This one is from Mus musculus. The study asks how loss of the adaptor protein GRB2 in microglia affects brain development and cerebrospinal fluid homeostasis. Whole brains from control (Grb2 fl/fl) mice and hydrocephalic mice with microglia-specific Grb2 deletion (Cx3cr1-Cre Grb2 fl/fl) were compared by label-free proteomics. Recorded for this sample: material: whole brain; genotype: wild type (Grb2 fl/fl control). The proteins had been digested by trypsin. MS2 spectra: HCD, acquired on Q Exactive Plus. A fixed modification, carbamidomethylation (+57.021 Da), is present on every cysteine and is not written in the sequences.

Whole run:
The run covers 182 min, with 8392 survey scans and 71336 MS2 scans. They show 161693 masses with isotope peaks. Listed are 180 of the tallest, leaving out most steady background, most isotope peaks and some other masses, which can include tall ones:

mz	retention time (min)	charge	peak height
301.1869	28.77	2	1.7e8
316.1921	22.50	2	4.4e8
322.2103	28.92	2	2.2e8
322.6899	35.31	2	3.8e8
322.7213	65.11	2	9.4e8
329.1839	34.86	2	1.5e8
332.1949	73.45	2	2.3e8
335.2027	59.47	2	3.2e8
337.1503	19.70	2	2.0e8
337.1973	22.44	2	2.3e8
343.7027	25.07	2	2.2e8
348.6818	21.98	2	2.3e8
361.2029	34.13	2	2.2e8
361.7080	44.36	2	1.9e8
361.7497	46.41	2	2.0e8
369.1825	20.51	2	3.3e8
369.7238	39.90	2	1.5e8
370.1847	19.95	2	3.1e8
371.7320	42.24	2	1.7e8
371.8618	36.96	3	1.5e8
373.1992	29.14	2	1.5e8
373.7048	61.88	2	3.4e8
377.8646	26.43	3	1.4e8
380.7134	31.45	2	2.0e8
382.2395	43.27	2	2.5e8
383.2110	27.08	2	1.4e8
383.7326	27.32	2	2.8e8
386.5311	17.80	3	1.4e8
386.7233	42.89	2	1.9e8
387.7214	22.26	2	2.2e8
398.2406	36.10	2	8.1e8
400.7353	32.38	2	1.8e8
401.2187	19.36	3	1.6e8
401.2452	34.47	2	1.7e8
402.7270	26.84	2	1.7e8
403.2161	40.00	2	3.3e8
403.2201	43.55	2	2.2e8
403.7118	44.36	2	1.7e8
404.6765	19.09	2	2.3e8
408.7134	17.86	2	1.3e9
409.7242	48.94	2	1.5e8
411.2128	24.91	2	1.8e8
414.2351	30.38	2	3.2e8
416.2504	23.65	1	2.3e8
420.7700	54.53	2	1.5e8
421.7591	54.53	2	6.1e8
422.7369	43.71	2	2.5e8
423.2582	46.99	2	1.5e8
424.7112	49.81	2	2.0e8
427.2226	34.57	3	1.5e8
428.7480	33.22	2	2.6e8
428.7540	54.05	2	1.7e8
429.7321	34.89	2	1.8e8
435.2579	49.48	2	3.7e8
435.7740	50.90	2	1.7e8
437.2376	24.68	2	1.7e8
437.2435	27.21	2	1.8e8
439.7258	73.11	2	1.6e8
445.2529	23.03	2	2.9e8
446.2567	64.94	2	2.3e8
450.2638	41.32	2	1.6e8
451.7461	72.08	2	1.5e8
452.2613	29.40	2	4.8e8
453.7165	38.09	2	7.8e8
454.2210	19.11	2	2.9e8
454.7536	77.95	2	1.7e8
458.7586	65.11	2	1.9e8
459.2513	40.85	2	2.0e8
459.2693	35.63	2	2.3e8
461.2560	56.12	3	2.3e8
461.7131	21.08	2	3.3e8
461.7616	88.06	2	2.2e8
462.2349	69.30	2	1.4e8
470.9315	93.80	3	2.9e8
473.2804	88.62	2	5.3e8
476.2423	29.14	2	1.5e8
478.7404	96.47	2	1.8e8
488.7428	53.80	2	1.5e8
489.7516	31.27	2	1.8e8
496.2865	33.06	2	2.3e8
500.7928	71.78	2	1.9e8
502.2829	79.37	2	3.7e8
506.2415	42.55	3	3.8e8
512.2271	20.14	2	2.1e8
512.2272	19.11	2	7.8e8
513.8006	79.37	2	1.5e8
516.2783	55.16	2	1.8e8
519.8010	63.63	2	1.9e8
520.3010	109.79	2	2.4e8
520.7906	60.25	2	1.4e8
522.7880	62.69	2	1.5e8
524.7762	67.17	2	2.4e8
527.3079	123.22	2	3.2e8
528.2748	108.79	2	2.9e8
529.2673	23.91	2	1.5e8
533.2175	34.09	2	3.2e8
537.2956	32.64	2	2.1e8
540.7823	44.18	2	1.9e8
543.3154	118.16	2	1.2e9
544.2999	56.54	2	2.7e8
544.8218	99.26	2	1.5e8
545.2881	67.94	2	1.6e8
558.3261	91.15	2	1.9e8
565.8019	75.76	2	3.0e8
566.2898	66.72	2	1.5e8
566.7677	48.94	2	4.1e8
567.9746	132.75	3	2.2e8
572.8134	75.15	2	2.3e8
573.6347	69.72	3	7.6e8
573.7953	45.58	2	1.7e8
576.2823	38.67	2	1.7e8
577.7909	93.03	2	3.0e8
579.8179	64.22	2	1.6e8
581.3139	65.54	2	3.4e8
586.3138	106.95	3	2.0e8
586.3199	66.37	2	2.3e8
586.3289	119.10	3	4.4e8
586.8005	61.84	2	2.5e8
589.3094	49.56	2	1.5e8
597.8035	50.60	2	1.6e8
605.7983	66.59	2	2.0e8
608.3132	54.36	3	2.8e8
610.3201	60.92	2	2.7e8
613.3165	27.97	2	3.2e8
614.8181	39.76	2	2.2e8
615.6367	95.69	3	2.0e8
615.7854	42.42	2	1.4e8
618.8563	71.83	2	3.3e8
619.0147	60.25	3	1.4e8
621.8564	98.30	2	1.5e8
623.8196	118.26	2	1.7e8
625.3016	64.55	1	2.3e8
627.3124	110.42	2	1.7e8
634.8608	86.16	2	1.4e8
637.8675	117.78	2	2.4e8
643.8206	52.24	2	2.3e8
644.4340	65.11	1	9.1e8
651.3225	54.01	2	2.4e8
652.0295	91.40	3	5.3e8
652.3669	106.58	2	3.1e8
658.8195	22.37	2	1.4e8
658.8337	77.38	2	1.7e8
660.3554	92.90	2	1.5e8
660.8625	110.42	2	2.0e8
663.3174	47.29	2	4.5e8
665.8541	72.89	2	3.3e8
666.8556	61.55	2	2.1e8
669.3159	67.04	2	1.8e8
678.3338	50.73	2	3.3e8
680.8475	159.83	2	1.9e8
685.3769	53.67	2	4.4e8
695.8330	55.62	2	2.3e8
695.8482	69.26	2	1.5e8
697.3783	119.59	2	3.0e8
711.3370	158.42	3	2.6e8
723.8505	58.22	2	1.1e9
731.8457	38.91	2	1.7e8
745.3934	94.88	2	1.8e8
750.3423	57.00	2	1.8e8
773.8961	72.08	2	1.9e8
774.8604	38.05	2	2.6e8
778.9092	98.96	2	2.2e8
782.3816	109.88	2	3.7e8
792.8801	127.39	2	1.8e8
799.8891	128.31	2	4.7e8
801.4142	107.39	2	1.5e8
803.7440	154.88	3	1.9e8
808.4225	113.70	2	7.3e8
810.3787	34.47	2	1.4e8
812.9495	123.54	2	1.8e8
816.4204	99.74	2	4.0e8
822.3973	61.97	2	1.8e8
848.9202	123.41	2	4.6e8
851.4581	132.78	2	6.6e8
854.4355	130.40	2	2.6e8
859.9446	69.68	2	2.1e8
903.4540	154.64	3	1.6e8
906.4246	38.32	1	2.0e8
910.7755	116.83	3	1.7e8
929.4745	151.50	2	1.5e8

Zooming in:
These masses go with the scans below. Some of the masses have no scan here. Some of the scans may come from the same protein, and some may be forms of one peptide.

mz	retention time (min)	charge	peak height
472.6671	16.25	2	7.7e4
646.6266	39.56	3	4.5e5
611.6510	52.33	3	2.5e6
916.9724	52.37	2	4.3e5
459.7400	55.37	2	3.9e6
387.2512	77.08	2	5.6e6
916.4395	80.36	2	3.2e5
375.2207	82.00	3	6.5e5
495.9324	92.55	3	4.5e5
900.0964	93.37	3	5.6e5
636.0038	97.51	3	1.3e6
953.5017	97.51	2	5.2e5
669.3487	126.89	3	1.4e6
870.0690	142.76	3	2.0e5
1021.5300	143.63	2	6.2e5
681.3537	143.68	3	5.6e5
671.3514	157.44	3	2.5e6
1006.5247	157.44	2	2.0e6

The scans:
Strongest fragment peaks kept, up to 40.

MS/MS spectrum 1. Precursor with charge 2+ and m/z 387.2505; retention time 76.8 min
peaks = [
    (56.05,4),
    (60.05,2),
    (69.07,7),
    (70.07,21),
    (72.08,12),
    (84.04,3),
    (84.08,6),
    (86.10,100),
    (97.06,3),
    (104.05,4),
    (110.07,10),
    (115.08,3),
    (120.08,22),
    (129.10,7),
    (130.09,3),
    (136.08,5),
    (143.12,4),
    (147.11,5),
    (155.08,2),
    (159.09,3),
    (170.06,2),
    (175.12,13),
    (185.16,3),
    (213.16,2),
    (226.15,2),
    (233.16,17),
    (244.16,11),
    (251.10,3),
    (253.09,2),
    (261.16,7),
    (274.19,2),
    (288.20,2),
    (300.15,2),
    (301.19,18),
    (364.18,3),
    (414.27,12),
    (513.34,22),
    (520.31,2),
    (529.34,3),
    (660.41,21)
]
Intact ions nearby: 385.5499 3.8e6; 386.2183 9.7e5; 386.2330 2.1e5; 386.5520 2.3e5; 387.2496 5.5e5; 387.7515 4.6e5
Fragment annotation: 70.07 is imm(P), 72.08 is imm(V), 84.08 is imm(K-NH3), 86.10 is imm(L/I), 120.08 is imm(F), 129.10 is y1-H2O+, 130.09 is y1-NH3+, 147.11 is y1+, 155.08 is internal-GP, 185.16 is internal-VL-CO, 213.16 is internal-VL, 226.15 is y2-H2O+, 233.16 is a2+, 244.16 is y2+, 261.16 is b2+, 301.19 is y3+, 414.27 is y4+, 513.34 is y5+, 660.41 is y6+
Putative peptide: IFVLGPK
Estimated confidence: 0.99
Not ruled out: -
Protein: Elongation factor-like GTPase 1 (Efl1, Q8C0D5)

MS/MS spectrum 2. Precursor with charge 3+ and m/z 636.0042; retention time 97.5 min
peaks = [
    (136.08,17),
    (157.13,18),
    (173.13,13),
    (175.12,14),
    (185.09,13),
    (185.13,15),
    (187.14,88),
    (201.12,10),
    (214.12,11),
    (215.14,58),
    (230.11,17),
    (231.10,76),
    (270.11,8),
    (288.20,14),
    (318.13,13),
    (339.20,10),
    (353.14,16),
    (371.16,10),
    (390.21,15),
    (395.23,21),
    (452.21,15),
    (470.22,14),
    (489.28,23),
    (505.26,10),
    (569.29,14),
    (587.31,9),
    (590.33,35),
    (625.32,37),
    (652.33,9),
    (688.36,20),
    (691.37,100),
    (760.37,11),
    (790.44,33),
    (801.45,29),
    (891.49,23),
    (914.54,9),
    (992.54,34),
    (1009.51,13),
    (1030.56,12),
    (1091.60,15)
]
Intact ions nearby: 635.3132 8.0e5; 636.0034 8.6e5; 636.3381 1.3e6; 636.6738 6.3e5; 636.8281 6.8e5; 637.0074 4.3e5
Fragment annotation: 173.13 is internal-TV-CO, 175.12 is y1+, 187.14 is a2+, 201.12 is internal-TV, 215.14 is b2+, 270.11 is internal-PDG, 371.16 is internal-PDGT, 390.21 is y3+, 470.22 is internal-PDGTV, 489.28 is y4+, 569.29 is internal-PDGTVV, 590.33 is y5+, 691.37 is y6+, 790.44 is y7+, 891.49 is y8+, 992.54 is y9+, 1091.60 is y10+
Putative peptide: TIMPDGTVVTTVTTVQSR
Estimated confidence: 0.99
Not ruled out: -
Protein: Phospholipid transfer protein C2CD2L (C2cd2l, Q80X80)

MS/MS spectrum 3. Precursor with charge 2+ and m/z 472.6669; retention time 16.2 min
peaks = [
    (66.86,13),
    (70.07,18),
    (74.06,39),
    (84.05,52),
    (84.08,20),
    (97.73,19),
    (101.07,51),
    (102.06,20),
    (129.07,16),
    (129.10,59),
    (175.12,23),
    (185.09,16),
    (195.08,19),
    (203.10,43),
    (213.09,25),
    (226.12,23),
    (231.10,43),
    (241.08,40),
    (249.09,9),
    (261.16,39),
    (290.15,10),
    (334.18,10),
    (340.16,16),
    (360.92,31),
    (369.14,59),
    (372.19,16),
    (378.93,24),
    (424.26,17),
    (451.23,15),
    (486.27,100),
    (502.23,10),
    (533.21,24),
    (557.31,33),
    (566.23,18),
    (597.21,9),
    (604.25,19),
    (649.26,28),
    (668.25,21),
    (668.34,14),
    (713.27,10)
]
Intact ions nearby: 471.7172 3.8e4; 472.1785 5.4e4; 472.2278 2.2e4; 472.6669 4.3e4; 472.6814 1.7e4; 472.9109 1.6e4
Fragment annotation: 84.05 is imm(E-H2O), 102.06 is imm(E), 175.12 is y1+, 213.09 is b2-CH4SO+, 249.09 is a2+, 290.15 is y2+, 533.21 is y4-CH4SO+, 597.21 is y4+, 604.25 is y5-CH4SO+, 668.25 is y5+
Putative peptide: M(ox)EACM(ox)DR
Estimated confidence: 0.90
Not ruled out: -
Protein: Guanine nucleotide-binding protein G(I)/G(S)/G(O) subunit gamma-4 (Gng4, P50153)

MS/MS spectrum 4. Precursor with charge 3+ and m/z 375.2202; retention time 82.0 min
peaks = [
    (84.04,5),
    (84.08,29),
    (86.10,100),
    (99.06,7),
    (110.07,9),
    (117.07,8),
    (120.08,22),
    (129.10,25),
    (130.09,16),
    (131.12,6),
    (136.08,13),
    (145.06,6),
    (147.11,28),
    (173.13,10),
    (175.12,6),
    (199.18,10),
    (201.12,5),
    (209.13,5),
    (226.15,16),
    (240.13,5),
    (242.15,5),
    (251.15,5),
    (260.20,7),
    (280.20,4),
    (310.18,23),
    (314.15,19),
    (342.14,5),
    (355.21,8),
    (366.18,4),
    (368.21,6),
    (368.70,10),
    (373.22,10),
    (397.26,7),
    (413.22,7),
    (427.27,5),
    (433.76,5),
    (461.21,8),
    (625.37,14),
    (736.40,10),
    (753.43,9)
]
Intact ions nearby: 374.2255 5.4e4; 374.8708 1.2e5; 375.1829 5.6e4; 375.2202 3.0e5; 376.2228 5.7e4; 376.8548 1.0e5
Fragment annotation: 84.04 is imm(E-H2O), 84.08 is imm(K-NH3), 86.10 is imm(L/I), 110.07 is imm(H), 117.07 is a2+, 129.10 is y1-H2O+, 130.09 is y1-NH3+, 145.06 is b2+, 147.11 is y1+, 173.13 is internal-SI-CO, 201.12 is internal-SI, 240.13 is b3-H2O+, 242.15 is internal-LQ, 251.15 is internal-HL, 260.20 is y2+, 366.18 is internal-EVH, 368.21 is y6-H2O++, 368.70 is y6-NH3++, 397.26 is y3+, 433.76 is y7++, 625.37 is y5+, 736.40 is y6-NH3+, 753.43 is y6+
Putative peptide: GSILQEVHLK
Estimated confidence: 0.99
Not ruled out: -
Protein: WD repeat-containing protein 11 (Wdr11, Q8K1X1)

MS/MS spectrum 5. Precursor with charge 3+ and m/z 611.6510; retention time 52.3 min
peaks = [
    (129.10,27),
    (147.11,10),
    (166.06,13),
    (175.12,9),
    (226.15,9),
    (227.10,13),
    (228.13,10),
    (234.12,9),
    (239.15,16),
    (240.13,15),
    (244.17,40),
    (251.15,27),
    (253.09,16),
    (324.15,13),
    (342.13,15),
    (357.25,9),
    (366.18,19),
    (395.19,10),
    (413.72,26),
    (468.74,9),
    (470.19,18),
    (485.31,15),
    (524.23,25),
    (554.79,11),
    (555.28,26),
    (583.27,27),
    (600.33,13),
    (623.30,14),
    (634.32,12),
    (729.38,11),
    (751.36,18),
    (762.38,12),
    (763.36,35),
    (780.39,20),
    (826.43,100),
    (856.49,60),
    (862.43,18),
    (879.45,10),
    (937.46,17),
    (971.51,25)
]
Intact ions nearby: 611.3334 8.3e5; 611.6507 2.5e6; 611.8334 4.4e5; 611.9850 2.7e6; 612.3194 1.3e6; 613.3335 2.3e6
Fragment annotation: 129.10 is y1-H2O+, 147.11 is y1+, 226.15 is y2-H2O+, 227.10 is internal-PE, 228.13 is internal-VQ, 239.15 is b2-H2O+, 240.13 is b2-NH3+, 244.17 is y2+, 324.15 is internal-PPE, 342.13 is internal-PED, 357.25 is y3+, 395.19 is internal-PPEA, 413.72 is y8++, 468.74 is y9-H2O++, 470.19 is internal-QPED, 485.31 is y5+, 524.23 is internal-PPEAE, 583.27 is internal-PEDGAL, 600.33 is y6+, 623.30 is internal-PPEAEV, 634.32 is b6-NH3+, 729.38 is y7+, 762.38 is b7-H2O+, 763.36 is b7-NH3+, 780.39 is b7+, 826.43 is y8+, 862.43 is b8-NH3+, 879.45 is b8+, 937.46 is y9-NH3+
Putative peptide: QKPPEAEVQPEDGALPK
Estimated confidence: 0.99
Not ruled out: -
Protein: A-kinase anchor protein 5 (Akap5, D3YVF0)

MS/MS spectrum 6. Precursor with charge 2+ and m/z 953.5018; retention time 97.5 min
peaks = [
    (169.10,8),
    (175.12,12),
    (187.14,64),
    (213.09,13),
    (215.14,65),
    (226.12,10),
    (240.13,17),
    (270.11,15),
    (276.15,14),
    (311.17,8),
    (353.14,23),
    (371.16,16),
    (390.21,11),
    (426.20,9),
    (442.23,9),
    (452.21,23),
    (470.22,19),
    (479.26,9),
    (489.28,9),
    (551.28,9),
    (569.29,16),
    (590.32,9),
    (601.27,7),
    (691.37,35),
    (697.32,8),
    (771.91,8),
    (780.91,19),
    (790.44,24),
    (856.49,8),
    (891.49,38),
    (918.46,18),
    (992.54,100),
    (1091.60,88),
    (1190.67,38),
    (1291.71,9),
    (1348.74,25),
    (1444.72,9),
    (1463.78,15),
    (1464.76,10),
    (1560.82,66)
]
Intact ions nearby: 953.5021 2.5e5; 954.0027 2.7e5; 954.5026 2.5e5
Same neutral mass as scan 2, at another charge and at about the same time. Shared peaks include that scan's y3+, y4+, y5+, y6+, y7+, y8+, y9+ and y10+.
Fragment annotation: 175.12 is y1+, 187.14 is a2+, 213.09 is internal-PD, 215.14 is b2+, 270.11 is internal-PDG, 371.16 is internal-PDGT, 390.21 is y3+, 470.22 is internal-PDGTV, 489.28 is y4+, 569.29 is internal-PDGTVV, 590.32 is y5+, 691.37 is y6+, 771.91 is y15-H2O++, 780.91 is y15++, 790.44 is y7+, 891.49 is y8+, 992.54 is y9+, 1091.60 is y10+, 1190.67 is y11+, 1291.71 is y12+, 1348.74 is y13+, 1560.82 is y15+
Putative peptide: TIMPDGTVVTTVTTVQSR
Estimated confidence: 0.99
Not ruled out: -
Protein: Phospholipid transfer protein C2CD2L (C2cd2l, Q80X80)

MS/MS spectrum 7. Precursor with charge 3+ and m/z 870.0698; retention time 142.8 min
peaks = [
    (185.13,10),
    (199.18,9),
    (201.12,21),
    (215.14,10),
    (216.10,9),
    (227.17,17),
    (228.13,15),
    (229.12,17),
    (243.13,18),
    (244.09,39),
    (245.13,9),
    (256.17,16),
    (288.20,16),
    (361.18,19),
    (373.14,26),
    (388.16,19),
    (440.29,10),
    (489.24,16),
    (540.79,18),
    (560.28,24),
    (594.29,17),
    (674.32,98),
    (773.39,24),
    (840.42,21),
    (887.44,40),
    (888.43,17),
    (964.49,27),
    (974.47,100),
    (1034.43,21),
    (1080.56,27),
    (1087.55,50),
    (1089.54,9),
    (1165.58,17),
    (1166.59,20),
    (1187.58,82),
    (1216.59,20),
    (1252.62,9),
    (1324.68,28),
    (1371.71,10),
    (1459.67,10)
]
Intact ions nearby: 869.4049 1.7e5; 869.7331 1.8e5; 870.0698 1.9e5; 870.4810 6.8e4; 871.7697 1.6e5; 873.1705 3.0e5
Fragment annotation: 185.13 is internal-AI, 201.12 is internal-SL, 215.14 is internal-LE-CO, 216.10 is internal-DQ-CO, 228.13 is b2+, 229.12 is internal-ID, 243.13 is internal-LE, 244.09 is internal-DQ, 361.18 is y3+, 373.14 is internal-DQE, 388.16 is b3+, 489.24 is y4+, 560.28 is y5+, 674.32 is y6+, 773.39 is y7+, 887.44 is y8+, 974.47 is y9+, 1034.43 is b9+, 1087.55 is y10+, 1216.59 is y11+, 1459.67 is y13+
Putative peptide: INCMDSLEAIDQELSNVNAQADR at M+2
Estimated confidence: 0.99
Not ruled out: -
Protein: Testis-specific Y-encoded-like protein 4 (Tspyl4, Q8VD63)

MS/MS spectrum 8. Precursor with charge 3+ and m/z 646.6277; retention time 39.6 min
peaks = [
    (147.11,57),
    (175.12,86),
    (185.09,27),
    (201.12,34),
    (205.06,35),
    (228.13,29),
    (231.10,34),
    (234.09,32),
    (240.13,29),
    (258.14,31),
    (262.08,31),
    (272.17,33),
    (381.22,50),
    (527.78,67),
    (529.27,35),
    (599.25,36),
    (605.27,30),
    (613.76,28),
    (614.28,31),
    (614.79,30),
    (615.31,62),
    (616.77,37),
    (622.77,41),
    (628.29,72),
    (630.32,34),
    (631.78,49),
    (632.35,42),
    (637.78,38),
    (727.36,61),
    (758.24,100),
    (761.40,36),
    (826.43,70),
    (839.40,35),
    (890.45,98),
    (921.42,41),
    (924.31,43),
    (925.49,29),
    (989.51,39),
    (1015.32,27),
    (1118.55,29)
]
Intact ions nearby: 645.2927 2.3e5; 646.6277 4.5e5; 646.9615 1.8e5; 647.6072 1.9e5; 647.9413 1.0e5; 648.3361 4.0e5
Fragment annotation: 147.11 is y1+, 234.09 is a2+, 258.14 is y2-H2O+, 262.08 is b2+, 761.40 is y6+, 890.45 is y7+, 989.51 is y8+, 1118.55 is y9+
Putative peptide: CTTEAEQEVEEEKVEK
Estimated confidence: 0.90
Not ruled out: -
Protein: RELT-like protein 1 (Rell1, Q8K2J7)

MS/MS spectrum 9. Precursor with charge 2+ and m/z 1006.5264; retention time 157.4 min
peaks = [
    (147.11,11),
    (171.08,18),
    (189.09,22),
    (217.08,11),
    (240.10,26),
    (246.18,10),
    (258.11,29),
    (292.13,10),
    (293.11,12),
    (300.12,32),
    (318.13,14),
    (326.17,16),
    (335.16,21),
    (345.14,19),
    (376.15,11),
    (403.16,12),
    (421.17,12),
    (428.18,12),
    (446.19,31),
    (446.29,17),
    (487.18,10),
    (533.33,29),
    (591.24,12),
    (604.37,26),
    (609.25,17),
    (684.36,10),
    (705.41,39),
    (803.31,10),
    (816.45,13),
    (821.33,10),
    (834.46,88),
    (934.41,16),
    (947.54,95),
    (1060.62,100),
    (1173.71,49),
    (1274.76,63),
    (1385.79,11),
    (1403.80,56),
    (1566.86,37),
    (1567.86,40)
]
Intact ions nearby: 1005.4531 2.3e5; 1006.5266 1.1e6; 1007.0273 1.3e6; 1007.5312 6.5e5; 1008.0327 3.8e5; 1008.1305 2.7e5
Fragment annotation: 147.11 is y1+, 171.08 is b2-H2O+, 189.09 is b2+, 217.08 is internal-SE, 240.10 is internal-EQ-H2O, 246.18 is y2+, 258.11 is internal-EQ, 292.13 is internal-QY, 293.11 is internal-YE, 300.12 is b3-H2O+, 318.13 is b3+, 345.14 is internal-SEQ, 403.16 is internal-EQY-H2O, 421.17 is internal-EQY, 428.18 is b4-H2O+, 446.19 is b4+, 446.29 is y4+, 533.33 is y5+, 591.24 is b5-H2O+, 604.37 is y6+, 609.25 is b5+, 705.41 is y7+, 816.45 is y8-H2O+, 821.33 is b7-H2O+, 834.46 is y8+, 934.41 is b8-H2O+, 947.54 is y9+, 1060.62 is y10+, 1173.71 is y11+, 1274.76 is y12+, 1385.79 is y13-H2O+, 1403.80 is y13+, 1566.86 is y14+, 1567.86 is y14+ M+1
Putative peptide: TSEQYETLLIETASSLVK
Estimated confidence: 0.99
Not ruled out: -
Protein: A-kinase anchor protein 5 (Akap5, D3YVF0)

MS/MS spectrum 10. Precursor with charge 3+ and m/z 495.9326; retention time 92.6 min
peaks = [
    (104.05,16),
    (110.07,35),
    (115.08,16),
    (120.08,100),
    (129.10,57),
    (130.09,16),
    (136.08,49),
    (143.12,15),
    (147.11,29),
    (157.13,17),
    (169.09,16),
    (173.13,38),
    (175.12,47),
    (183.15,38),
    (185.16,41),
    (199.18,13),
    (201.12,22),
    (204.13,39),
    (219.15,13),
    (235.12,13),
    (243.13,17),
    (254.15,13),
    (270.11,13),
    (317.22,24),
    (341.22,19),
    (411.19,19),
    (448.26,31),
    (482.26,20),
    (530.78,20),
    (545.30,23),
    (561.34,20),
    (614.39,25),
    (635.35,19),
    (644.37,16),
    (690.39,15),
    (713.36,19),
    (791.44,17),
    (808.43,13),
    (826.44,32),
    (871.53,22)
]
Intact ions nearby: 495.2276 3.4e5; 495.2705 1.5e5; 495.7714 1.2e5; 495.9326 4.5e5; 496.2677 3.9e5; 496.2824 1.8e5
Fragment annotation: 110.07 is imm(H), 120.08 is imm(F), 136.08 is imm(Y), 175.12 is y1+, 183.15 is a2+, 482.26 is y7++, 530.78 is y8++, 713.36 is y5+, 808.43 is y6-H2O+, 826.44 is y6+
Putative peptide: PLAGSPHLEYFVR
Estimated confidence: 0.75
Not ruled out: -
Protein: Tyrosine 3-monooxygenase (Th, P24529), if the peptide is right

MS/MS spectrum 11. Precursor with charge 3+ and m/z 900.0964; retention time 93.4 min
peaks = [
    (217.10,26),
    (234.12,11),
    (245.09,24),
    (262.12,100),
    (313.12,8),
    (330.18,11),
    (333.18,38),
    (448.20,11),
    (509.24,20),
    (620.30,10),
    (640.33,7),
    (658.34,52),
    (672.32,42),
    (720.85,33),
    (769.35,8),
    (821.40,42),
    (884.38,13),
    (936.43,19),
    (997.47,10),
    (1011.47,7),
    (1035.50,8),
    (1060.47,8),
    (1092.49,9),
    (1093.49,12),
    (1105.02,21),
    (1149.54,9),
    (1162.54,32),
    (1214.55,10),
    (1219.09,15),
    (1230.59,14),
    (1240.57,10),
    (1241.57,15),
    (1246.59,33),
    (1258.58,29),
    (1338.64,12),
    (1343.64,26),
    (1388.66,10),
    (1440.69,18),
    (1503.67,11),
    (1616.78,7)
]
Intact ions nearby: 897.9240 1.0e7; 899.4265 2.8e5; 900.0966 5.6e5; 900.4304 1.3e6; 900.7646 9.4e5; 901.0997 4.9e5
Fragment annotation: 234.12 is a2+, 245.09 is b2-NH3+, 262.12 is b2+, 333.18 is y3+, 448.20 is y4+, 509.24 is y9-H2O++, 620.30 is internal-PPPNVD, 640.33 is y6-H2O+, 658.34 is y6+, 672.32 is y12++, 720.85 is y13++, 821.40 is y7+, 936.43 is y8+, 1035.50 is y9+, 1060.47 is b9+, 1105.02 is y20++, 1149.54 is y10+, 1162.54 is y21++, 1219.09 is y22++, 1230.59 is a11+, 1240.57 is b11-H2O+, 1241.57 is b11-H2O+ M+1, 1246.59 is y11+, 1258.58 is b11+, 1343.64 is y12+, 1440.69 is y13+
Putative peptide: FNIDGNNERPTPPPNVDYPLDGEK
Estimated confidence: 0.99
Not ruled out: -
Protein: Actin-related protein 10 (Actr10, Q9QZB7)

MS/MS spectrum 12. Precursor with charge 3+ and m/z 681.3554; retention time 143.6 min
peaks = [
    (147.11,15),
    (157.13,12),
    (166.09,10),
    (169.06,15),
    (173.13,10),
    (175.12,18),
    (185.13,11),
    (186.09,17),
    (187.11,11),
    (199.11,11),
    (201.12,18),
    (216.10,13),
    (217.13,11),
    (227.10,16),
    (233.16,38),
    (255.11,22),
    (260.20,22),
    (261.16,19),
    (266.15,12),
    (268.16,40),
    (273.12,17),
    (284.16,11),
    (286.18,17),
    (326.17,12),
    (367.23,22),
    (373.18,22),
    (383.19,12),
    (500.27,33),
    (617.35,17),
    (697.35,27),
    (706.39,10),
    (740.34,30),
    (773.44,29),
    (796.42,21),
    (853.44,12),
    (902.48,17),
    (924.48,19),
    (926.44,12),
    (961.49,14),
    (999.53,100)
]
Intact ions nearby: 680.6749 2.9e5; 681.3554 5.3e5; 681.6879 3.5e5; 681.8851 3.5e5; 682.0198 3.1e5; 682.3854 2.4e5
Fragment annotation: 147.11 is y1+, 169.06 is b2-NH3+, 186.09 is b2+, 255.11 is b3-H2O+, 260.20 is y2+, 266.15 is internal-PSV-H2O, 273.12 is b3+, 284.16 is internal-PSV, 326.17 is internal-VPE, 383.19 is internal-VPEG, 500.27 is y9++, 617.35 is y5+, 773.44 is y7+, 902.48 is y8+, 926.44 is b10-H2O+, 999.53 is y9+
Putative peptide: GQSLPSVMGSVPEGVLEDIK
Estimated confidence: 0.90
Not ruled out: -
Protein: Actin-related protein 10 (Actr10, Q9QZB7)

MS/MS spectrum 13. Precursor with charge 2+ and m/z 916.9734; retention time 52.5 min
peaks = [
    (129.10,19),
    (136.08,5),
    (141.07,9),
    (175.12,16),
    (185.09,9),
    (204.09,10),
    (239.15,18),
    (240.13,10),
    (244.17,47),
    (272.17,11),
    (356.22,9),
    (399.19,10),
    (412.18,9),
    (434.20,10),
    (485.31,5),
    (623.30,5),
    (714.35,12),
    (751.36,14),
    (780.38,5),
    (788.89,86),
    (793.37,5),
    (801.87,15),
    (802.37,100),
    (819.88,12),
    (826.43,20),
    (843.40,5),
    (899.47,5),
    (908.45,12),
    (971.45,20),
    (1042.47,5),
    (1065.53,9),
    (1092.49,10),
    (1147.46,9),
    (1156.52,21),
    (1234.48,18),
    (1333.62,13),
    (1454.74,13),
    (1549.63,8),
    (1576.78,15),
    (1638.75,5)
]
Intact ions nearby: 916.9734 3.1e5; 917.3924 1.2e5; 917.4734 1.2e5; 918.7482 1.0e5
Same neutral mass as scan 5, at another charge and at about the same time. Shared peaks include scan 5's b7+, y2+, y5+ and y8+.
Fragment annotation: 129.10 is y1-H2O+, 239.15 is b2-H2O+, 240.13 is b2-NH3+, 244.17 is y2+, 485.31 is y5+, 623.30 is internal-PPEAEV, 780.38 is b7+, 788.89 is y15++, 826.43 is y8+, 908.45 is precursor-NH3++, 1576.78 is y15+
Putative peptide: QKPPEAEVQPEDGALPK
Estimated confidence: 0.90
Not ruled out: -
Protein: A-kinase anchor protein 5 (Akap5, D3YVF0)

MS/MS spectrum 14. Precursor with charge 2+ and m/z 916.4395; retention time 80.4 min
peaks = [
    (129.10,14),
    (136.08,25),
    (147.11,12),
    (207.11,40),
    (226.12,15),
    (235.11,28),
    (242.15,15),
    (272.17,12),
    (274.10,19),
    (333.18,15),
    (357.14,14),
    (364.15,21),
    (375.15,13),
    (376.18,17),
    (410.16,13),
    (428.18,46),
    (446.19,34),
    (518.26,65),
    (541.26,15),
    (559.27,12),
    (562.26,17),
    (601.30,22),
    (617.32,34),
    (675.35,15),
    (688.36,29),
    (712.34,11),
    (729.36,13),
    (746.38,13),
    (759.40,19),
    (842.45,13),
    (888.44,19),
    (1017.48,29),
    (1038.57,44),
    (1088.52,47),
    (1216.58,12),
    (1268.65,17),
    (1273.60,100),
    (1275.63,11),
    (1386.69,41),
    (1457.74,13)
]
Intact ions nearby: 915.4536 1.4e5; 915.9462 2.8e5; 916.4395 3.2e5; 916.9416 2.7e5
Fragment annotation: 129.10 is y1-H2O+, 147.11 is y1+, 242.15 is internal-ALG, 274.10 is b3+, 333.18 is y3+, 357.14 is b4-H2O+, 375.15 is b4+, 428.18 is b5-H2O+, 446.19 is b5+, 518.26 is y5+, 541.26 is b6-H2O+, 559.27 is b6+, 617.32 is y6+, 688.36 is y7+, 729.36 is y15++, 759.40 is y8+, 888.44 is y9+, 1017.48 is y10+, 1088.52 is y11+, 1216.58 is y12+, 1273.60 is y13+, 1386.69 is y14+
Putative peptide: SGETALGQAEEAAVGQADK
Estimated confidence: 0.99
Not ruled out: -
Protein: A-kinase anchor protein 5 (Akap5, D3YVF0)

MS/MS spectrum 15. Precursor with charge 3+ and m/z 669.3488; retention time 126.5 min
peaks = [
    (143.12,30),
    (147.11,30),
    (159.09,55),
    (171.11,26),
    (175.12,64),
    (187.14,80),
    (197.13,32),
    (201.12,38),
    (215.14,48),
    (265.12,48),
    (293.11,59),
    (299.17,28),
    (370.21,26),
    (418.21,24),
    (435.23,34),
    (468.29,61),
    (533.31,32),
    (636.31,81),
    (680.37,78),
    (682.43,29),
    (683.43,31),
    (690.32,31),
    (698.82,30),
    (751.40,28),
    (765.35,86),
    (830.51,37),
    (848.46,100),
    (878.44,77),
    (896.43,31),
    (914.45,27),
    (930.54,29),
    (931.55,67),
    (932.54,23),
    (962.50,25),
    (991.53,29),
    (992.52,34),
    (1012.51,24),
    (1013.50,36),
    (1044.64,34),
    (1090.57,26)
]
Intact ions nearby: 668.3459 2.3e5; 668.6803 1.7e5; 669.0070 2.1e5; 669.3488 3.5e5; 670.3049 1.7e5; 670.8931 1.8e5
Fragment annotation: 143.12 is a2+, 171.11 is b2+, 175.12 is y1+, 299.17 is b3+, 370.21 is b4+, 533.31 is y5+, 680.37 is y6+, 751.40 is y7+, 848.46 is y8+, 962.50 is y9+, 1090.57 is y11+
Putative peptide: GLQALGQTFGANPAFASSLR
Estimated confidence: 0.90
Not ruled out: -
Protein: Capping protein, Arp2/3 and myosin-I linker protein 3 (Carmil3, Q3UFQ8)
Another precursor seems to contribute: KDPELWGSVLLESNPYR (3+), giving 435.23 is y3+, 636.31 is y5+, 765.35 is y6+, 878.44 is y7+, 991.53 is y8+, 1012.51 is b9+

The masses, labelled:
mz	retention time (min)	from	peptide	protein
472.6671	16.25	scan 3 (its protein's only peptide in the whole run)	M(ox)EACM(ox)DR	Gng4 (rests on one peptide)
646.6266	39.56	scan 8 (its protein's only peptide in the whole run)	CTTEAEQEVEEEKVEK	Rell1 (rests on one peptide)
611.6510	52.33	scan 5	QKPPEAEVQPEDGALPK	Akap5
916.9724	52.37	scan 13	QKPPEAEVQPEDGALPK	Akap5
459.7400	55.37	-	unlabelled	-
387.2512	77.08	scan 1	IFVLGPK	Efl1
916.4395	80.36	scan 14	SGETALGQAEEAAVGQADK	Akap5
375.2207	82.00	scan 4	GSILQEVHLK	Wdr11
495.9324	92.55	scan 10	PLAGSPHLEYFVR (uncertain)	Th, if the peptide is right
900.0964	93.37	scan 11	FNIDGNNERPTPPPNVDYPLDGEK	Actr10
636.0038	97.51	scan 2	TIMPDGTVVTTVTTVQSR	C2cd2l
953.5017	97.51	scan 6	TIMPDGTVVTTVTTVQSR	C2cd2l
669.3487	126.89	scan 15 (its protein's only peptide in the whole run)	GLQALGQTFGANPAFASSLR	Carmil3 (rests on one peptide)
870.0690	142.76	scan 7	INCMDSLEAIDQELSNVNAQADR at M+2	Tspyl4
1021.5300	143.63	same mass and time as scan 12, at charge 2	GQSLPSVMGSVPEGVLEDIK	Actr10
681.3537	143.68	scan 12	GQSLPSVMGSVPEGVLEDIK	Actr10
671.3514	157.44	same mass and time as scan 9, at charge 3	TSEQYETLLIETASSLVK	Akap5
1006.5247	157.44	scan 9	TSEQYETLLIETASSLVK	Akap5

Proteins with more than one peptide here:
- Scans 5, 9, 13 and 14: 3 peptides of A-kinase anchor protein 5 (Akap5, D3YVF0). These scans cover residues 96-112, 299-317 and 702-719 of its 745 residues.
- Scans 11 and 12: 2 peptides of Actin-related protein 10 (Actr10, Q9QZB7). These scans cover residues 192-211 and 231-254 of its 417 residues.